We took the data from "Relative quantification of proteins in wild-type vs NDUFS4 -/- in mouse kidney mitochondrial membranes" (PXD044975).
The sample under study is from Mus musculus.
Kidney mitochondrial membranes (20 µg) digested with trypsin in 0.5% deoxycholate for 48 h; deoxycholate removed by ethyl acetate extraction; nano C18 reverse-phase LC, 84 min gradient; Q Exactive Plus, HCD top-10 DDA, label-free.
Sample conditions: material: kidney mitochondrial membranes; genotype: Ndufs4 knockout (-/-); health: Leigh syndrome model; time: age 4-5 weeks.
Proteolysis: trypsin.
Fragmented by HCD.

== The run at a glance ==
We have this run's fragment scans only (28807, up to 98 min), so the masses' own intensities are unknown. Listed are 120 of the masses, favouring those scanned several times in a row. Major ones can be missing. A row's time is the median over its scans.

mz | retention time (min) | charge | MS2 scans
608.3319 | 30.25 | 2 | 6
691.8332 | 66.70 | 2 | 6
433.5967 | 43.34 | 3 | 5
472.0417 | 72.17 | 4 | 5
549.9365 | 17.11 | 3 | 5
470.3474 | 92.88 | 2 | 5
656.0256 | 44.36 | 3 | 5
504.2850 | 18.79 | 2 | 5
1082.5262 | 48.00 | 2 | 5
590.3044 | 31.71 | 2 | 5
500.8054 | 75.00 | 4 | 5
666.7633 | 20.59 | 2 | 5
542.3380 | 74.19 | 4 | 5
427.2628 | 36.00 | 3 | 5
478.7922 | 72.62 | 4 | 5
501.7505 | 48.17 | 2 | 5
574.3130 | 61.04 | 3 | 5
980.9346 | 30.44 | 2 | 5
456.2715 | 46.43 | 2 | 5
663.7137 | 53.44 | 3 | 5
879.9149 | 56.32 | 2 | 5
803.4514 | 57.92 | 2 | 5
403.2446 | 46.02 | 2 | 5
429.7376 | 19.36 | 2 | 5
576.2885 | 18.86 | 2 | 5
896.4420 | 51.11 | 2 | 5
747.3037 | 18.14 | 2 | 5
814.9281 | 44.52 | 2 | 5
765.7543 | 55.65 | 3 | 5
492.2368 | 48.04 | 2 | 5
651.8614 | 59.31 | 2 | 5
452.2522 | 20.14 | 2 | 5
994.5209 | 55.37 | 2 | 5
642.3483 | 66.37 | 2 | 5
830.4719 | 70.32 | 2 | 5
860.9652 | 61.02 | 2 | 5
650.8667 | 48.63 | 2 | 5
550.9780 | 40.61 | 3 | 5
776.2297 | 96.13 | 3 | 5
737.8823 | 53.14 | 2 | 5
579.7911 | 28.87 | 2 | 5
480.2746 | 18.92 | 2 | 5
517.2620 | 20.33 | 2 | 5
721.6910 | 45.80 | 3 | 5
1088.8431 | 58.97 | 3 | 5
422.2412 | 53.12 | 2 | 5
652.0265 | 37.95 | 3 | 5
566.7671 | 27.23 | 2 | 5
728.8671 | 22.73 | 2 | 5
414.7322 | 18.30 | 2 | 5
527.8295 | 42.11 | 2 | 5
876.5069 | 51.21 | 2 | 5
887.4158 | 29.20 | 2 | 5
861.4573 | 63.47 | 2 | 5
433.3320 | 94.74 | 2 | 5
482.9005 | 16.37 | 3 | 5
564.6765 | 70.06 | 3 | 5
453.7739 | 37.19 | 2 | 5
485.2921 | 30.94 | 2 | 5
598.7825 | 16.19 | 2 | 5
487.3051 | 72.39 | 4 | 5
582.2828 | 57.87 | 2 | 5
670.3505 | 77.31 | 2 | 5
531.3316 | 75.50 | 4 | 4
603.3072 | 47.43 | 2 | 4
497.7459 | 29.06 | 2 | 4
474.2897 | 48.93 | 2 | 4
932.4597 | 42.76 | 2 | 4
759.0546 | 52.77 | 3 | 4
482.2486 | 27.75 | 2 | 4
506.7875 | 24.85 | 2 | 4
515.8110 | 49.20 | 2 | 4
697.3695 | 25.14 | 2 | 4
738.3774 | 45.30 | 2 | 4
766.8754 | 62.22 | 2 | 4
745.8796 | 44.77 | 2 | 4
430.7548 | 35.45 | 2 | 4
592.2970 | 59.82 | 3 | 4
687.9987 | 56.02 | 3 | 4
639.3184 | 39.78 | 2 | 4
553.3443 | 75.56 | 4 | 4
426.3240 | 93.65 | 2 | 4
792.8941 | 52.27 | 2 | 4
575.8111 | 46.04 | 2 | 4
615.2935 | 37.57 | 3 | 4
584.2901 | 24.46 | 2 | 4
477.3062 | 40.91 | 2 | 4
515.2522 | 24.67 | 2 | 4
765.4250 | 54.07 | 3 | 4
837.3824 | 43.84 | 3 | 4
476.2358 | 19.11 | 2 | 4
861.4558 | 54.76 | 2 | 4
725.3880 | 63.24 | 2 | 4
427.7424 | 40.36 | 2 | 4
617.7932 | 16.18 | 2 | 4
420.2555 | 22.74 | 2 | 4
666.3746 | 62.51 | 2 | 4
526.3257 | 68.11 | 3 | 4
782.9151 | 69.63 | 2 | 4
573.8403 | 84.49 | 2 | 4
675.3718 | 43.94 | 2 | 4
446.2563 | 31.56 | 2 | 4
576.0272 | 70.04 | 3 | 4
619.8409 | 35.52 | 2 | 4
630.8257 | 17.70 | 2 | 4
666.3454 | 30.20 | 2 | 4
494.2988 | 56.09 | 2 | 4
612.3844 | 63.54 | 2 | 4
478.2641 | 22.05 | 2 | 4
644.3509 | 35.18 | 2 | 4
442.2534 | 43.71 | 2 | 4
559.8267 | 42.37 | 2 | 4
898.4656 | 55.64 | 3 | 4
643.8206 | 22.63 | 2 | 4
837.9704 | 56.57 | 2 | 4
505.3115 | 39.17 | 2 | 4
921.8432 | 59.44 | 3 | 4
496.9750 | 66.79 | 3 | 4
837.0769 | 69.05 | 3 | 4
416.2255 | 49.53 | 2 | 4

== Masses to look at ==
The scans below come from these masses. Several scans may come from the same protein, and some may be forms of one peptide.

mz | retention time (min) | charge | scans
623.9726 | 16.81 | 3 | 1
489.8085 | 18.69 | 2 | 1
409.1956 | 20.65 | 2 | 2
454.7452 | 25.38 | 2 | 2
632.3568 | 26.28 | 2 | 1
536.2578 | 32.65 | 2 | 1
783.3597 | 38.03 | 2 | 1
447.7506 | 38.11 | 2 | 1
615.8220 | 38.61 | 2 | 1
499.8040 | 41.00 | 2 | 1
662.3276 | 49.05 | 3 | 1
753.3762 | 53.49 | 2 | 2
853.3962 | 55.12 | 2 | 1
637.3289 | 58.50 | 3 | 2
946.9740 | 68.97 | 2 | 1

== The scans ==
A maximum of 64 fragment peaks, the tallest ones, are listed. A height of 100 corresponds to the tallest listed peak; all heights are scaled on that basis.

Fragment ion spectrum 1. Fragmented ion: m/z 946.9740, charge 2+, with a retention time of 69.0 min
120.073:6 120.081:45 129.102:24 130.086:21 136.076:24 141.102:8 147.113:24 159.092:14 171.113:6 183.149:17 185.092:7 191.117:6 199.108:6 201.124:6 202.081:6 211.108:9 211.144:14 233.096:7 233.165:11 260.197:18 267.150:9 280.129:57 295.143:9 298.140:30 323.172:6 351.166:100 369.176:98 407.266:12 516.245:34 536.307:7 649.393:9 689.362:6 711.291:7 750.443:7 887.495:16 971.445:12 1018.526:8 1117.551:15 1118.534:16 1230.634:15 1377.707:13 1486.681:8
Likeliest peptide: IN(-nh3)SAFFLDDHTLEFLK, 75%
Protein: Collectrin (Cltrn, Q9ESG4), if the peptide is right
Explained peaks: {"y1": 147.113, "y2": 260.197, "y3": 407.266, "y4": 536.307, "y5": 649.393, "y6": 750.443, "y7": 887.495, "y9": 1117.551, "y10": 1230.634, "y11": 1377.707, "y11^2": 689.362, "b2": 211.108, "b3": 298.140, "b4": 369.176, "b5": 516.245, "b13": 1486.681, "y1-18": 129.102, "y1-17": 130.086, "b3-18": 280.129, "b4-18": 351.166, "FF-28 internal": 267.150, "FF internal": 295.143, "F immonium": 120.081}

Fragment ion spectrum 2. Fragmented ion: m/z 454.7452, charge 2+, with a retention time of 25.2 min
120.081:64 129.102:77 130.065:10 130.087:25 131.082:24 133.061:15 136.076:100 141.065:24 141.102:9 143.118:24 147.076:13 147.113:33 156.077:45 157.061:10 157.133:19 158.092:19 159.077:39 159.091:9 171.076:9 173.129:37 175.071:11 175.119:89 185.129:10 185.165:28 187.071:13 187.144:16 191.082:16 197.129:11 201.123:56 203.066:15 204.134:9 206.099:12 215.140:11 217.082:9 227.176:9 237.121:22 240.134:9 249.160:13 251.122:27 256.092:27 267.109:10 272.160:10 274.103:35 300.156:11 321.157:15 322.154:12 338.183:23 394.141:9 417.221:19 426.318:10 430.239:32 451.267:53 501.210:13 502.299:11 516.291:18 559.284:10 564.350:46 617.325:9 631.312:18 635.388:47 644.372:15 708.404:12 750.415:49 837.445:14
Likeliest peptide: ASDALLYR, 99%
Protein: Cytochrome c oxidase subunit 7A2, mitochondrial (Cox7a2, P48771)
Explained peaks: {"y1": 175.119, "y2": 338.183, "y3": 451.267, "y4": 564.350, "y5": 635.388, "y6": 750.415, "y7": 837.445, "b2": 159.077, "b3": 274.103, "y1-17": 158.092, "y2-17": 321.157, "b2-18": 141.065, "b3-18": 256.092, "a2": 131.082, "DAL internal": 300.156, "Y immonium": 136.076}

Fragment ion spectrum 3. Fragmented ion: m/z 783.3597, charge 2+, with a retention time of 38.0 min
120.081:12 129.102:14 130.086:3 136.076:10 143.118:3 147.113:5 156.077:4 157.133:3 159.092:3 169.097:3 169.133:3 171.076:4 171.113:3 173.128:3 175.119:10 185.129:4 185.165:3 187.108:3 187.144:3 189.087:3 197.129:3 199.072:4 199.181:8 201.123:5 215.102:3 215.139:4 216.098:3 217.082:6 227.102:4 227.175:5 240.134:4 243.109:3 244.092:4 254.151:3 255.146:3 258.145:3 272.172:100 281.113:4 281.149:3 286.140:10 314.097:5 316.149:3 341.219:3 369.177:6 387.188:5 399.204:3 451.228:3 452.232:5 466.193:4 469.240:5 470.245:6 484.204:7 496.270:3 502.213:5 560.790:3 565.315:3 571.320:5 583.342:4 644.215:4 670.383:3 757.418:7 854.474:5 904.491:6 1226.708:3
Likeliest peptide: ESDSNEFSVIADPR, 99%
Protein: Endoplasmin (Hsp90b1, P08113)
Explained peaks: {"y1": 175.119, "y2": 272.172, "y5": 571.320, "y6": 670.383, "y7": 757.418, "y8": 904.491, "b2": 217.082, "y2-17": 255.146, "b2-18": 199.072, "b3-18": 314.097, "b6-18": 644.215, "a2": 189.087, "IA-28 internal": 157.133, "SV-18 internal": 169.097, "IA internal": 185.129, "SV internal": 187.108, "NE-28 internal": 216.098, "NE internal": 244.092, "F immonium": 120.081}

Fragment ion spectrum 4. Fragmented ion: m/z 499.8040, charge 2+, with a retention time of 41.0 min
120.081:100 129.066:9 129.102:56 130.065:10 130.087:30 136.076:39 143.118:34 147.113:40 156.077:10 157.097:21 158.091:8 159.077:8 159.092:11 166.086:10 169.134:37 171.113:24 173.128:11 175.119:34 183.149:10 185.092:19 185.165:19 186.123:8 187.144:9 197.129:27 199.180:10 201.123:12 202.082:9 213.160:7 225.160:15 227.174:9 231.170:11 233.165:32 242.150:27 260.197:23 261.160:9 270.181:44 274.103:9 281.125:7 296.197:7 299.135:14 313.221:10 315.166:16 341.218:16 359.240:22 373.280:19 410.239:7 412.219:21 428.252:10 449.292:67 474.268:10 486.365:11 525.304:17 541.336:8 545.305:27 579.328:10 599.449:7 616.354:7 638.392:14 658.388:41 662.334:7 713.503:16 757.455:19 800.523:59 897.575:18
Likeliest peptide: AGLVLADALR, 99%
Protein: Hydroxyacid-oxoacid transhydrogenase, mitochondrial (Adhfe1, Q8R0N6)
Explained peaks: {"y1": 175.119, "y3": 359.240, "y4": 474.268, "y5": 545.305, "y6": 658.388, "y7": 757.455, "b2": 129.066, "b3": 242.150, "b4": 341.218, "y1-17": 158.091, "a4": 313.221}

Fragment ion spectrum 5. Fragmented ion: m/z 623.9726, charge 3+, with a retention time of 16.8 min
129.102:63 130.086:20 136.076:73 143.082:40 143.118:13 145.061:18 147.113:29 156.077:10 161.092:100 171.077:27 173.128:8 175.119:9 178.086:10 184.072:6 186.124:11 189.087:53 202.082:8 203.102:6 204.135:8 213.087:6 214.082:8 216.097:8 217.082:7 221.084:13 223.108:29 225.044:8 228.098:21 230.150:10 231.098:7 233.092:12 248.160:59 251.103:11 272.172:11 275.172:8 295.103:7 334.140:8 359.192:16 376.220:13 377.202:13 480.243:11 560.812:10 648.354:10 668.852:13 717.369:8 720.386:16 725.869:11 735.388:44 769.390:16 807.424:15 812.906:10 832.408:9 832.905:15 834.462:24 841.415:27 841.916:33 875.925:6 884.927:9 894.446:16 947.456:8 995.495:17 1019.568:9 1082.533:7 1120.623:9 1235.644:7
Likeliest peptide: TSGSSNTDTGKVSGTLETK, 99%
Protein: Non-selective voltage-gated ion channel VDAC2 (Vdac2, Q60930)
Explained peaks: {"y1": 147.113, "y2": 248.160, "y3": 377.202, "y6": 648.354, "y7": 735.388, "y8": 834.462, "y10": 1019.568, "y11": 1120.623, "y11^2": 560.812, "y12": 1235.644, "y13^2": 668.852, "y14^2": 725.869, "y15^2": 769.390, "y16^2": 812.906, "y17^2": 841.415, "y18^2": 884.927, "b2": 189.087, "y1-18": 129.102, "y1-17": 130.086, "y2-18": 230.150, "y3-18": 359.192, "y7-18": 717.369, "y17-18^2": 832.408, "y17-17^2": 832.905, "y18-18^2": 875.925, "b2-18": 171.077, "b3-18": 228.098, "a2": 161.092, "SG internal": 145.061, "SN-18 internal": 184.072, "GK internal": 186.124, "SN internal": 202.082, "ET-28 internal": 203.102, "ET-18 internal": 213.087, "NT internal": 216.097, "TD internal": 217.082, "ET internal": 231.098, "y17^2 isotope": 841.916}

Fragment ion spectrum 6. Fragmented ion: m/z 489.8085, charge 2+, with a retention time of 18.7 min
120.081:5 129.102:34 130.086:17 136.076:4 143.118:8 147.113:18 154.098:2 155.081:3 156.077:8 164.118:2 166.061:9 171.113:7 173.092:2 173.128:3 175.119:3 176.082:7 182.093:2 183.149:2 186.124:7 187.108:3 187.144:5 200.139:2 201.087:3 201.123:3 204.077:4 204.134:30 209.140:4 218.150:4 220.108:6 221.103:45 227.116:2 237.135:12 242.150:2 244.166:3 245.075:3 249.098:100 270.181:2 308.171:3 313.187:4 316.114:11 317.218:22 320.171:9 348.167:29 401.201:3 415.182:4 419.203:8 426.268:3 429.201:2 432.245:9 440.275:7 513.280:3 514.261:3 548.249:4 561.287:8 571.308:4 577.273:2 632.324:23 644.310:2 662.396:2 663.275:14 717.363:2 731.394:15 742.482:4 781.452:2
Likeliest peptide: VHALQIVAK, 99%
Protein: Hydroxyacid-oxoacid transhydrogenase, mitochondrial (Adhfe1, Q8R0N6)
Explained peaks: {"y1": 147.113, "y2": 218.150, "y3": 317.218, "y7": 742.482, "y8^2": 440.275, "b2": 237.135, "b3": 308.171, "b6": 662.396, "y1-18": 129.102, "y1-17": 130.086, "y2-18": 200.139, "y2-17": 201.123, "a2": 209.140}

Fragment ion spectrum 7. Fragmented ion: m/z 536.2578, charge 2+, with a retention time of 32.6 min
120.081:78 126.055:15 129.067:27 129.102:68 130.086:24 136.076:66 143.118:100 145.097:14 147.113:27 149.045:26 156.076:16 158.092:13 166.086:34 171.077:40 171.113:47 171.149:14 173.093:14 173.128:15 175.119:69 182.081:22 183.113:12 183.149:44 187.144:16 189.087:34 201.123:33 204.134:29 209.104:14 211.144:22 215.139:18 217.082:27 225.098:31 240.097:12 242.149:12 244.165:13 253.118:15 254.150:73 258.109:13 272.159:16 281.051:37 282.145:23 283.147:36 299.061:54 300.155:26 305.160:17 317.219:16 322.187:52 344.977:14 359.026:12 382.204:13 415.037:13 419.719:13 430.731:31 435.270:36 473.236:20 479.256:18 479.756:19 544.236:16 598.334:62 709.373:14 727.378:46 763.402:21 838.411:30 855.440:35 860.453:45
Likeliest peptide: TDQEYLFR, 99%
Protein: Collectrin (Cltrn, Q9ESG4)
Explained peaks: {"y1": 175.119, "y2": 322.187, "y3": 435.270, "y4": 598.334, "y5": 727.378, "y6": 855.440, "b2": 217.082, "y1-17": 158.092, "y2-17": 305.160, "y5-18": 709.373, "y6-17": 838.411, "a2": 189.087, "F immonium": 120.081, "Y immonium": 136.076}

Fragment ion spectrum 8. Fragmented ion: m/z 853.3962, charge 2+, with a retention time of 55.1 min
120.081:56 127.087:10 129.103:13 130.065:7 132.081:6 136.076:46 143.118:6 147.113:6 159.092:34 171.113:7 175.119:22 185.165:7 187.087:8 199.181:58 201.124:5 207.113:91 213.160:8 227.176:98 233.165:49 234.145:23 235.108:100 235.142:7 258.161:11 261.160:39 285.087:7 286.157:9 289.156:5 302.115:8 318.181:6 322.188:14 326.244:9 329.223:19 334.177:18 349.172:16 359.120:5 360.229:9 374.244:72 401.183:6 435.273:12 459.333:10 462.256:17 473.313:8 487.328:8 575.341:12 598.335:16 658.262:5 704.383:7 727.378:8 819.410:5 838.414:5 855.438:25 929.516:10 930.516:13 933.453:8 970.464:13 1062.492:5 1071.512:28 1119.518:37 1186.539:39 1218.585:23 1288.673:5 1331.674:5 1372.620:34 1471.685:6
Compared with scan 7, the neutral mass is about 634.28 Da heavier. Shared peaks include scan 7's y1, y2, y3, y4, y5 and y6.
Likeliest peptide: AYVWDTDQEYLFR, 99%
Protein: Collectrin (Cltrn, Q9ESG4)
Explained peaks: {"y1": 175.119, "y2": 322.188, "y3": 435.273, "y4": 598.335, "y5": 727.378, "y6": 855.438, "y7": 970.464, "y8": 1071.512, "y9": 1186.539, "y10": 1372.620, "y11": 1471.685, "b2": 235.108, "b3": 334.177, "y6-17": 838.414, "a2": 207.113, "LF-28 internal": 233.165, "VW-28 internal": 258.161, "LF internal": 261.160, "VW internal": 286.157, "WD internal": 302.115, "VWD internal": 401.183, "F immonium": 120.081, "Y immonium": 136.076, "W immonium": 159.092}

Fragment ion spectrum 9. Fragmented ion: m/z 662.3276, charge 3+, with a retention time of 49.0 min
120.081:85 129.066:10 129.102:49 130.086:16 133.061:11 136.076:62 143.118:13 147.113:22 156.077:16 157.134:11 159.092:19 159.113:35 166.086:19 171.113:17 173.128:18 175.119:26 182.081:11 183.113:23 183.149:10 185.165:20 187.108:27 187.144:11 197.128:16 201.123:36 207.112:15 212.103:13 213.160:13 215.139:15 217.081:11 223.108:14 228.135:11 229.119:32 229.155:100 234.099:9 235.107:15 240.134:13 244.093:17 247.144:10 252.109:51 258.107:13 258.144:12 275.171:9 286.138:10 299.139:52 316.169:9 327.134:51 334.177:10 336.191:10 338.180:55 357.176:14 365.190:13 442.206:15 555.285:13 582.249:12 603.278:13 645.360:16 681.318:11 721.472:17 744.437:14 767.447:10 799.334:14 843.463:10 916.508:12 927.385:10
Likeliest peptide: GGHIN(deam)DGFLTEDERLTPL, 30%
Protein: Collectrin (Cltrn, Q9ESG4), if the peptide is right
Explained peaks: {"y2": 229.155, "y7": 843.463, "b3": 252.109, "b4": 365.190, "b8": 799.334, "b3-18": 234.099, "F immonium": 120.081}

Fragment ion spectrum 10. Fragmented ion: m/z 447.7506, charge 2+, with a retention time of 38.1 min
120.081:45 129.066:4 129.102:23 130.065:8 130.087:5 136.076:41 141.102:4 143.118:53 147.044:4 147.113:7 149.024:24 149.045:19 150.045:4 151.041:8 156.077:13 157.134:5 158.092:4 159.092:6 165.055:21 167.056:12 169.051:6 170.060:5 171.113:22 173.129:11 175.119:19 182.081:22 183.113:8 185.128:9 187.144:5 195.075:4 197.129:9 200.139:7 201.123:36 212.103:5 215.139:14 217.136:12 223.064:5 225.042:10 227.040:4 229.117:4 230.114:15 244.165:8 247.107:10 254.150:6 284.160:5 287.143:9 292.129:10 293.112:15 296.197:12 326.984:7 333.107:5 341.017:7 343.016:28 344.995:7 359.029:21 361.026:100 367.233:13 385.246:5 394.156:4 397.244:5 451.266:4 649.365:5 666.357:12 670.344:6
Likeliest peptide: AVLTVTQY, 55%
Protein: Acyl-CoA dehydrogenase family member 11 (Acad11, Q80XL6), if the peptide is right
Explained peaks: {"y1": 182.081, "b2": 171.113, "b4": 385.246, "y2-18": 292.129, "y2-17": 293.112, "y3-17": 394.156, "b4-18": 367.233, "a2": 143.118, "Y immonium": 136.076}

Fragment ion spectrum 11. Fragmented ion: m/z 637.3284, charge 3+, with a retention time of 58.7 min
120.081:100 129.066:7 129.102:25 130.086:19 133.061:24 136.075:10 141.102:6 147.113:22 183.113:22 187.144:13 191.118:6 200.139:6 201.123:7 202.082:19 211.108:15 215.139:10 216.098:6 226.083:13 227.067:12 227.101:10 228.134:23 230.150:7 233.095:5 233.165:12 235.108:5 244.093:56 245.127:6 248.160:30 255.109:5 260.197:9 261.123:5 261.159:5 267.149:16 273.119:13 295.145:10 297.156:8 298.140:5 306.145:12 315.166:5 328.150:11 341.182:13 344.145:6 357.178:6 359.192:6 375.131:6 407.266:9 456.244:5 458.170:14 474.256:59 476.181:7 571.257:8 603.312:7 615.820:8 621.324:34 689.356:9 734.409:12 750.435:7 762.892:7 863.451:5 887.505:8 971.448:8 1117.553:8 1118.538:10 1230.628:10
Likeliest peptide: INSAFFLDDHTLEFLK, 99%
Protein: Collectrin (Cltrn, Q9ESG4)
Explained peaks: {"y1": 147.113, "y2": 260.197, "y3": 407.266, "y6": 750.435, "y7": 887.505, "y9": 1117.553, "y10": 1230.628, "y10^2": 615.820, "y11^2": 689.356, "y12^2": 762.892, "b2": 228.134, "b3": 315.166, "y1-18": 129.102, "y1-17": 130.086, "b2-17": 211.108, "b3-18": 297.156, "b3-17": 298.140, "a2": 200.139, "NSA-18 internal": 255.109, "NSA internal": 273.119, "SAF internal": 306.145, "LDD internal": 344.145, "F immonium": 120.081}

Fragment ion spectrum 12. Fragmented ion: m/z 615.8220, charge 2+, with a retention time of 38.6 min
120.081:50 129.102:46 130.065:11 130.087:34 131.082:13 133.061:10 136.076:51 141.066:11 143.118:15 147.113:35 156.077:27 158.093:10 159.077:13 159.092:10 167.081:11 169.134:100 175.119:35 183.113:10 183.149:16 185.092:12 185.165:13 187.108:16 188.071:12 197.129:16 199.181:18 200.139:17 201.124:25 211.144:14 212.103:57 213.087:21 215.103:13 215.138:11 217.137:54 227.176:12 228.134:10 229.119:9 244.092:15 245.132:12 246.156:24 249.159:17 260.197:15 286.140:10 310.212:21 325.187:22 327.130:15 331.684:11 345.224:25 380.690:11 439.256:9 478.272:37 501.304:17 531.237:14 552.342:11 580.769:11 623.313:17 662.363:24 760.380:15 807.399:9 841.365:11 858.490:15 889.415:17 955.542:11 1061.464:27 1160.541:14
Likeliest peptide: LDDHTLEFLK, 35%
Protein: Collectrin (Cltrn, Q9ESG4), if the peptide is right
Explained peaks: {"y1": 147.113, "y2": 260.197, "b2": 229.119, "y1-18": 129.102, "y1-17": 130.087, "a2": 201.124, "F immonium": 120.081}

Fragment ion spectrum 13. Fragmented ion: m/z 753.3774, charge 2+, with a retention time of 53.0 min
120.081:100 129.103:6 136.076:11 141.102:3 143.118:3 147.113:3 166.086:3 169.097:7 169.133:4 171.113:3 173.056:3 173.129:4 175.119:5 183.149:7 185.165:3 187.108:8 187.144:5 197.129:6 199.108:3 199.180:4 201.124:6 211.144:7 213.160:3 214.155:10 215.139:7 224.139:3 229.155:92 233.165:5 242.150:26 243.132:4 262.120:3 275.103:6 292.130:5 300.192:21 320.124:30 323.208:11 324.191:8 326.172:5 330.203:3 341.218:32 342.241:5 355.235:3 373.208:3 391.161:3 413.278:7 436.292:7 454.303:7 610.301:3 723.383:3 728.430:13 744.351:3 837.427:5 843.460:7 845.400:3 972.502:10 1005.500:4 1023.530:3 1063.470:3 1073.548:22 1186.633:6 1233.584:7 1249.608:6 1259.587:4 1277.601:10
Likeliest peptide: DGFLTEDERLTPL, 99%
Protein: Collectrin (Cltrn, Q9ESG4)
Explained peaks: {"y2": 229.155, "y3": 330.203, "y6": 728.430, "y7": 843.460, "y8": 972.502, "y9": 1073.548, "y10": 1186.633, "b2": 173.056, "b3": 320.124, "b9": 1063.470, "b11": 1277.601, "y2-18": 211.144, "b11-18": 1259.587, "a3": 292.130, "a11": 1249.608, "TP-28 internal": 171.113, "LT-28 internal": 187.144, "LT-18 internal": 197.129, "TP internal": 199.108, "LT internal": 215.139, "F immonium": 120.081}

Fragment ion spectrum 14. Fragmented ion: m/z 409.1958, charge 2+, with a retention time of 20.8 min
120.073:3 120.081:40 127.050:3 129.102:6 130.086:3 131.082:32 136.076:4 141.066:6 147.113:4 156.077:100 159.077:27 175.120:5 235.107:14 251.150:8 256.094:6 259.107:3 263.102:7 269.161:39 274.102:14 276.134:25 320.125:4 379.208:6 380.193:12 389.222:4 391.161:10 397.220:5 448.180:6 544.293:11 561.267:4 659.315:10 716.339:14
Likeliest peptide: TGDFQLH, 99%
Protein: Non-selective voltage-gated ion channel VDAC2 (Vdac2, Q60930)
Explained peaks: {"y1": 156.077, "y2": 269.161, "y3": 397.220, "y4": 544.293, "y5": 659.315, "y6": 716.339, "b2": 159.077, "b3": 274.102, "y2-18": 251.150, "y3-18": 379.208, "y3-17": 380.193, "b2-18": 141.066, "b3-18": 256.094, "a2": 131.082, "DF-28 internal": 235.107, "DF internal": 263.102, "FQ internal": 276.134, "GDF internal": 320.125, "FQL internal": 389.222, "DFQ internal": 391.161, "GDFQ internal": 448.180, "F immonium": 120.081}

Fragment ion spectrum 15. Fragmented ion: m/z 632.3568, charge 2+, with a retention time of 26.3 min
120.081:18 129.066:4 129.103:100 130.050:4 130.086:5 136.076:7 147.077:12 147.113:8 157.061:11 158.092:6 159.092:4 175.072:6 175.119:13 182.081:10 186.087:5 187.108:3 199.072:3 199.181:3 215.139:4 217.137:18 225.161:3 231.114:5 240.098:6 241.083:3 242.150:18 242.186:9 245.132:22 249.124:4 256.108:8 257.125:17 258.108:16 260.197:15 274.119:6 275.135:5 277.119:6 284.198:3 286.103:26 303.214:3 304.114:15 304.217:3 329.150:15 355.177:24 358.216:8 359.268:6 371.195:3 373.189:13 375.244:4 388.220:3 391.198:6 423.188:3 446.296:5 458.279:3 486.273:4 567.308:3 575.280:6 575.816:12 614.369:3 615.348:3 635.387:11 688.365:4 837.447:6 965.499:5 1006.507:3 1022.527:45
Relative to scan 2, the neutral mass is about 355.22 Da heavier. Recurring here: that scan's y1, y5 and y7.
Likeliest peptide: LKGGASDALLYR, 99%
Protein: Cytochrome c oxidase subunit 7A2, mitochondrial (Cox7a2, P48771)
Explained peaks: {"y1": 175.119, "y5": 635.387, "y7": 837.447, "y9": 965.499, "y10": 1022.527, "y11^2": 575.816, "b2": 242.186, "y1-17": 158.092, "b2-17": 225.161, "Y immonium": 136.076}

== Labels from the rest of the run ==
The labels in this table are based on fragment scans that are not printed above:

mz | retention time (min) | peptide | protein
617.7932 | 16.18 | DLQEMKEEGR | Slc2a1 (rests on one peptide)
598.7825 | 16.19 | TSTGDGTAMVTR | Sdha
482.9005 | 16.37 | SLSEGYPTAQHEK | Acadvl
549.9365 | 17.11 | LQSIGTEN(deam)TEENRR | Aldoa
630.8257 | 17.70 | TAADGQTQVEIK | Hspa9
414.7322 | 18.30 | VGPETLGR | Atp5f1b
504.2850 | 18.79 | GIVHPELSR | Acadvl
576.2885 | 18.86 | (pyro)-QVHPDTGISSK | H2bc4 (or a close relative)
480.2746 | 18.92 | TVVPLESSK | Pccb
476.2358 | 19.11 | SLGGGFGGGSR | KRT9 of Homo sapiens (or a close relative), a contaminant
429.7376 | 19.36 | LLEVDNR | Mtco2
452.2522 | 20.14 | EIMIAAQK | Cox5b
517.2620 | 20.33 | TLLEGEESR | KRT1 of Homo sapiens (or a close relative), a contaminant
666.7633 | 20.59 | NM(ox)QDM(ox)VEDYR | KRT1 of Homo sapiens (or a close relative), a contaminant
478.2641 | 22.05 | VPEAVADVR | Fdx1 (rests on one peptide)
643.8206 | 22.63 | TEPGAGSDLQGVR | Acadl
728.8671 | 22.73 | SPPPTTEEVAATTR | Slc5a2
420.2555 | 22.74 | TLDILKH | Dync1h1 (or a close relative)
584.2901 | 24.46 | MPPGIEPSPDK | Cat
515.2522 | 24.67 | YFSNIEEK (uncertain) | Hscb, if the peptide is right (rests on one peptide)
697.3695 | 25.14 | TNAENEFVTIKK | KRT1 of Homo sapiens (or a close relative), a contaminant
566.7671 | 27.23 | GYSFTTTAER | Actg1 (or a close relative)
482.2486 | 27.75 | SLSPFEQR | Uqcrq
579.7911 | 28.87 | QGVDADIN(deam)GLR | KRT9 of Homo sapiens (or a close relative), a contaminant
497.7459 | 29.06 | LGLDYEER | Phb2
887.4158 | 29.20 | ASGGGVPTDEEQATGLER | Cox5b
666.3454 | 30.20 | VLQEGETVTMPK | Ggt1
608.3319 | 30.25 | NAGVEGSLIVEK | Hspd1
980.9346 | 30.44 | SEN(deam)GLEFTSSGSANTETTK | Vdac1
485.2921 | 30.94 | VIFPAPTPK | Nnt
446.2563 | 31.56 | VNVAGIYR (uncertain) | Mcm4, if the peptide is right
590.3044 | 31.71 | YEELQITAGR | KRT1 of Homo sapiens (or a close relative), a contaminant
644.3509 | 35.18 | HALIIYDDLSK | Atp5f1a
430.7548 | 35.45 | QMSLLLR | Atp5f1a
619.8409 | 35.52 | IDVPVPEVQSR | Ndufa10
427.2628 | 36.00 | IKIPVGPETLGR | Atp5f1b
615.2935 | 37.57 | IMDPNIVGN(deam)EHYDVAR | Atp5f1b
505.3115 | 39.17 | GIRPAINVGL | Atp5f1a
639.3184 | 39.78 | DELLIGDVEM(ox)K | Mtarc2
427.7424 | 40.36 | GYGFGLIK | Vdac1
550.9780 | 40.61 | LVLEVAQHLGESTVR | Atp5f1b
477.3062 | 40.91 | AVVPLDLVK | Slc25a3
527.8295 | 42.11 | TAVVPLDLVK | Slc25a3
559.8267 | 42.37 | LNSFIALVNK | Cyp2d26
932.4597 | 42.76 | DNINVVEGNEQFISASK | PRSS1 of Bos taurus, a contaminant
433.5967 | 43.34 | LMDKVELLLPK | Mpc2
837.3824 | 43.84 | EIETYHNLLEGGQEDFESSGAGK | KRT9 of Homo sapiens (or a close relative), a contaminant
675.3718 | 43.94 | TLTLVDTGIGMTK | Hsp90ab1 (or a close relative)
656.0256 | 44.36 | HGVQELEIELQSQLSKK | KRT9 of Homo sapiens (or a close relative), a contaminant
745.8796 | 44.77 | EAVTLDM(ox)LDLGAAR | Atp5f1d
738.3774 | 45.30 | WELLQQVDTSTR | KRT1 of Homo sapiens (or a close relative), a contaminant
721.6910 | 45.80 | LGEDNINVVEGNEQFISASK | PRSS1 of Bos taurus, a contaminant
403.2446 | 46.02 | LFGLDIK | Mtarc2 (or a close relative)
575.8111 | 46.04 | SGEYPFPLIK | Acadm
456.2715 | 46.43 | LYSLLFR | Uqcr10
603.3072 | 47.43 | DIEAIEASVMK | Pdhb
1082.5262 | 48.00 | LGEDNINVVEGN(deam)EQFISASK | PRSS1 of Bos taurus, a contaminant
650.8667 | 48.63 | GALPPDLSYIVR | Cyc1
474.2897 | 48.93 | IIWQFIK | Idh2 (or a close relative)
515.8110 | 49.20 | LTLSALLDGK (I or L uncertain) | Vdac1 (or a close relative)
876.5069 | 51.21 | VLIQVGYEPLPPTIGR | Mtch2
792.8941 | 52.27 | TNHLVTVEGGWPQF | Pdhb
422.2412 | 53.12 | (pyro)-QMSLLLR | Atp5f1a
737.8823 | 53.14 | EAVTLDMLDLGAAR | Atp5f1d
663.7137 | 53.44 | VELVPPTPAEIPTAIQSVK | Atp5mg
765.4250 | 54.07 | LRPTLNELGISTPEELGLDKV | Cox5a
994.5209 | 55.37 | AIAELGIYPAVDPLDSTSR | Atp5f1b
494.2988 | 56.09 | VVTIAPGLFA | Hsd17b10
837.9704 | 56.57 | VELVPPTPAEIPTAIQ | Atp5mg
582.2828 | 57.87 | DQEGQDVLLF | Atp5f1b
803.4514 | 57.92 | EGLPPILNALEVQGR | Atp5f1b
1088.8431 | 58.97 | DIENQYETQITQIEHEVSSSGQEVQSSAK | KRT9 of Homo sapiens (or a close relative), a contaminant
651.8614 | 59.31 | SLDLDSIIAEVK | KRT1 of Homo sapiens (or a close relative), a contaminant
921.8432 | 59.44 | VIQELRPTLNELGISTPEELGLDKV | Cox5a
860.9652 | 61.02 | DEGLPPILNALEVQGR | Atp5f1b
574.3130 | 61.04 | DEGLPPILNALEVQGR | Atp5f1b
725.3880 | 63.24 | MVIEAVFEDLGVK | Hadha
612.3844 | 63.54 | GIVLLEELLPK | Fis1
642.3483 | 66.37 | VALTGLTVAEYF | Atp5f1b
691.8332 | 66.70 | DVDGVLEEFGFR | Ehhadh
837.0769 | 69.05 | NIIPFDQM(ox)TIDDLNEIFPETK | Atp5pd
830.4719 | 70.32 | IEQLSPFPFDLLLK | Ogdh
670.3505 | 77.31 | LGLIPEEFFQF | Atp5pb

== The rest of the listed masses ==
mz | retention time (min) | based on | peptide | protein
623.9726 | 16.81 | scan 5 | TSGSSNTDTGKVSGTLETK | Vdac2
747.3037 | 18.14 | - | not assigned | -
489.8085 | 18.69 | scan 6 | VHALQIVAK | Adhfe1
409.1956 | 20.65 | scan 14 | TGDFQLH | Vdac2
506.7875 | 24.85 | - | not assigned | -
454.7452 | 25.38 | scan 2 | ASDALLYR | Cox7a2
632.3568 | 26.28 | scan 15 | LKGGASDALLYR | Cox7a2
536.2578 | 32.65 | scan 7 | TDQEYLFR | Cltrn
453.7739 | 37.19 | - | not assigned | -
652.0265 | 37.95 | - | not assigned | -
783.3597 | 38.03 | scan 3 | ESDSNEFSVIADPR | Hsp90b1
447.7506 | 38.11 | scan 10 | AVLTVTQY (uncertain) | Acad11, if the peptide is right
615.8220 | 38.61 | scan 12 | LDDHTLEFLK (only a guess) | Cltrn, if the peptide is right
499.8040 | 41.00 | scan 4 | AGLVLADALR | Adhfe1
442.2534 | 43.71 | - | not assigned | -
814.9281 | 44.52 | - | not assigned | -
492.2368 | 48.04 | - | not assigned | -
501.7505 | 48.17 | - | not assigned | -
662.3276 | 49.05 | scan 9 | GGHIN(deam)DGFLTEDERLTPL (only a guess) | Cltrn, if the peptide is right
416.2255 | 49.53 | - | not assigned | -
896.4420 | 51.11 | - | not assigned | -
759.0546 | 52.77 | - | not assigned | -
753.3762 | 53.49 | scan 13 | DGFLTEDERLTPL | Cltrn
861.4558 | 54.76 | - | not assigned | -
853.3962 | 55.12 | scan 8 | AYVWDTDQEYLFR | Cltrn
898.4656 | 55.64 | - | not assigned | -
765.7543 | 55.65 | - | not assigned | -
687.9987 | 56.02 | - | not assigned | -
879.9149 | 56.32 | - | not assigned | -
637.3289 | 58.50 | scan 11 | INSAFFLDDHTLEFLK | Cltrn
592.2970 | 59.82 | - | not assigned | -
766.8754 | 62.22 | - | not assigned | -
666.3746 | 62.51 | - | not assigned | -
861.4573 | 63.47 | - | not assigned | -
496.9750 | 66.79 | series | probably a PEG-type polymer or detergent, in a series 44.026 Da apart in neutral mass | -
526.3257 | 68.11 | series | probably a PEG-type polymer or detergent, in a series 44.026 Da apart in neutral mass | -
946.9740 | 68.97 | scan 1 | IN(-nh3)SAFFLDDHTLEFLK (uncertain) | Cltrn, if the peptide is right
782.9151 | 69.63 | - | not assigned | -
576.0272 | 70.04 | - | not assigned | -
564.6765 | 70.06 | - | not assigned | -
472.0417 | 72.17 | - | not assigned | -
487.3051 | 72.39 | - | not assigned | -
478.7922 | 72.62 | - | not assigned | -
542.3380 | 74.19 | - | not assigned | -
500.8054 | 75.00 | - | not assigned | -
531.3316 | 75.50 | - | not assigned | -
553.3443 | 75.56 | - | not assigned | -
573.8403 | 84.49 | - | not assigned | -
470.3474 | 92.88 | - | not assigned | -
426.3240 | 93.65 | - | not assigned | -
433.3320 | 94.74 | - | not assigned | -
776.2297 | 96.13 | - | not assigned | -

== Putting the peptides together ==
- Scans 2 and 15: 2 peptides of Cytochrome c oxidase subunit 7A2, mitochondrial (Cox7a2, P48771). These scans cover residues 45-56 of its 83 residues.
- Scans 4 and 6: 2 peptides of Hydroxyacid-oxoacid transhydrogenase, mitochondrial (Adhfe1, Q8R0N6). These scans cover residues 282-290 and 397-406 of its 465 residues.
- Scans 5 and 14: 2 peptides of Non-selective voltage-gated ion channel VDAC2 (Vdac2, Q60930). These scans cover residues 55-73 and 187-193 of its 295 residues.
- Scans 7, 8, 11 and 13: 4 peptides of Collectrin (Cltrn, Q9ESG4). These scans cover residues 39-51, 112-127 and 210-222 of its 222 residues. Scans 1, 9 and 12 may belong here too.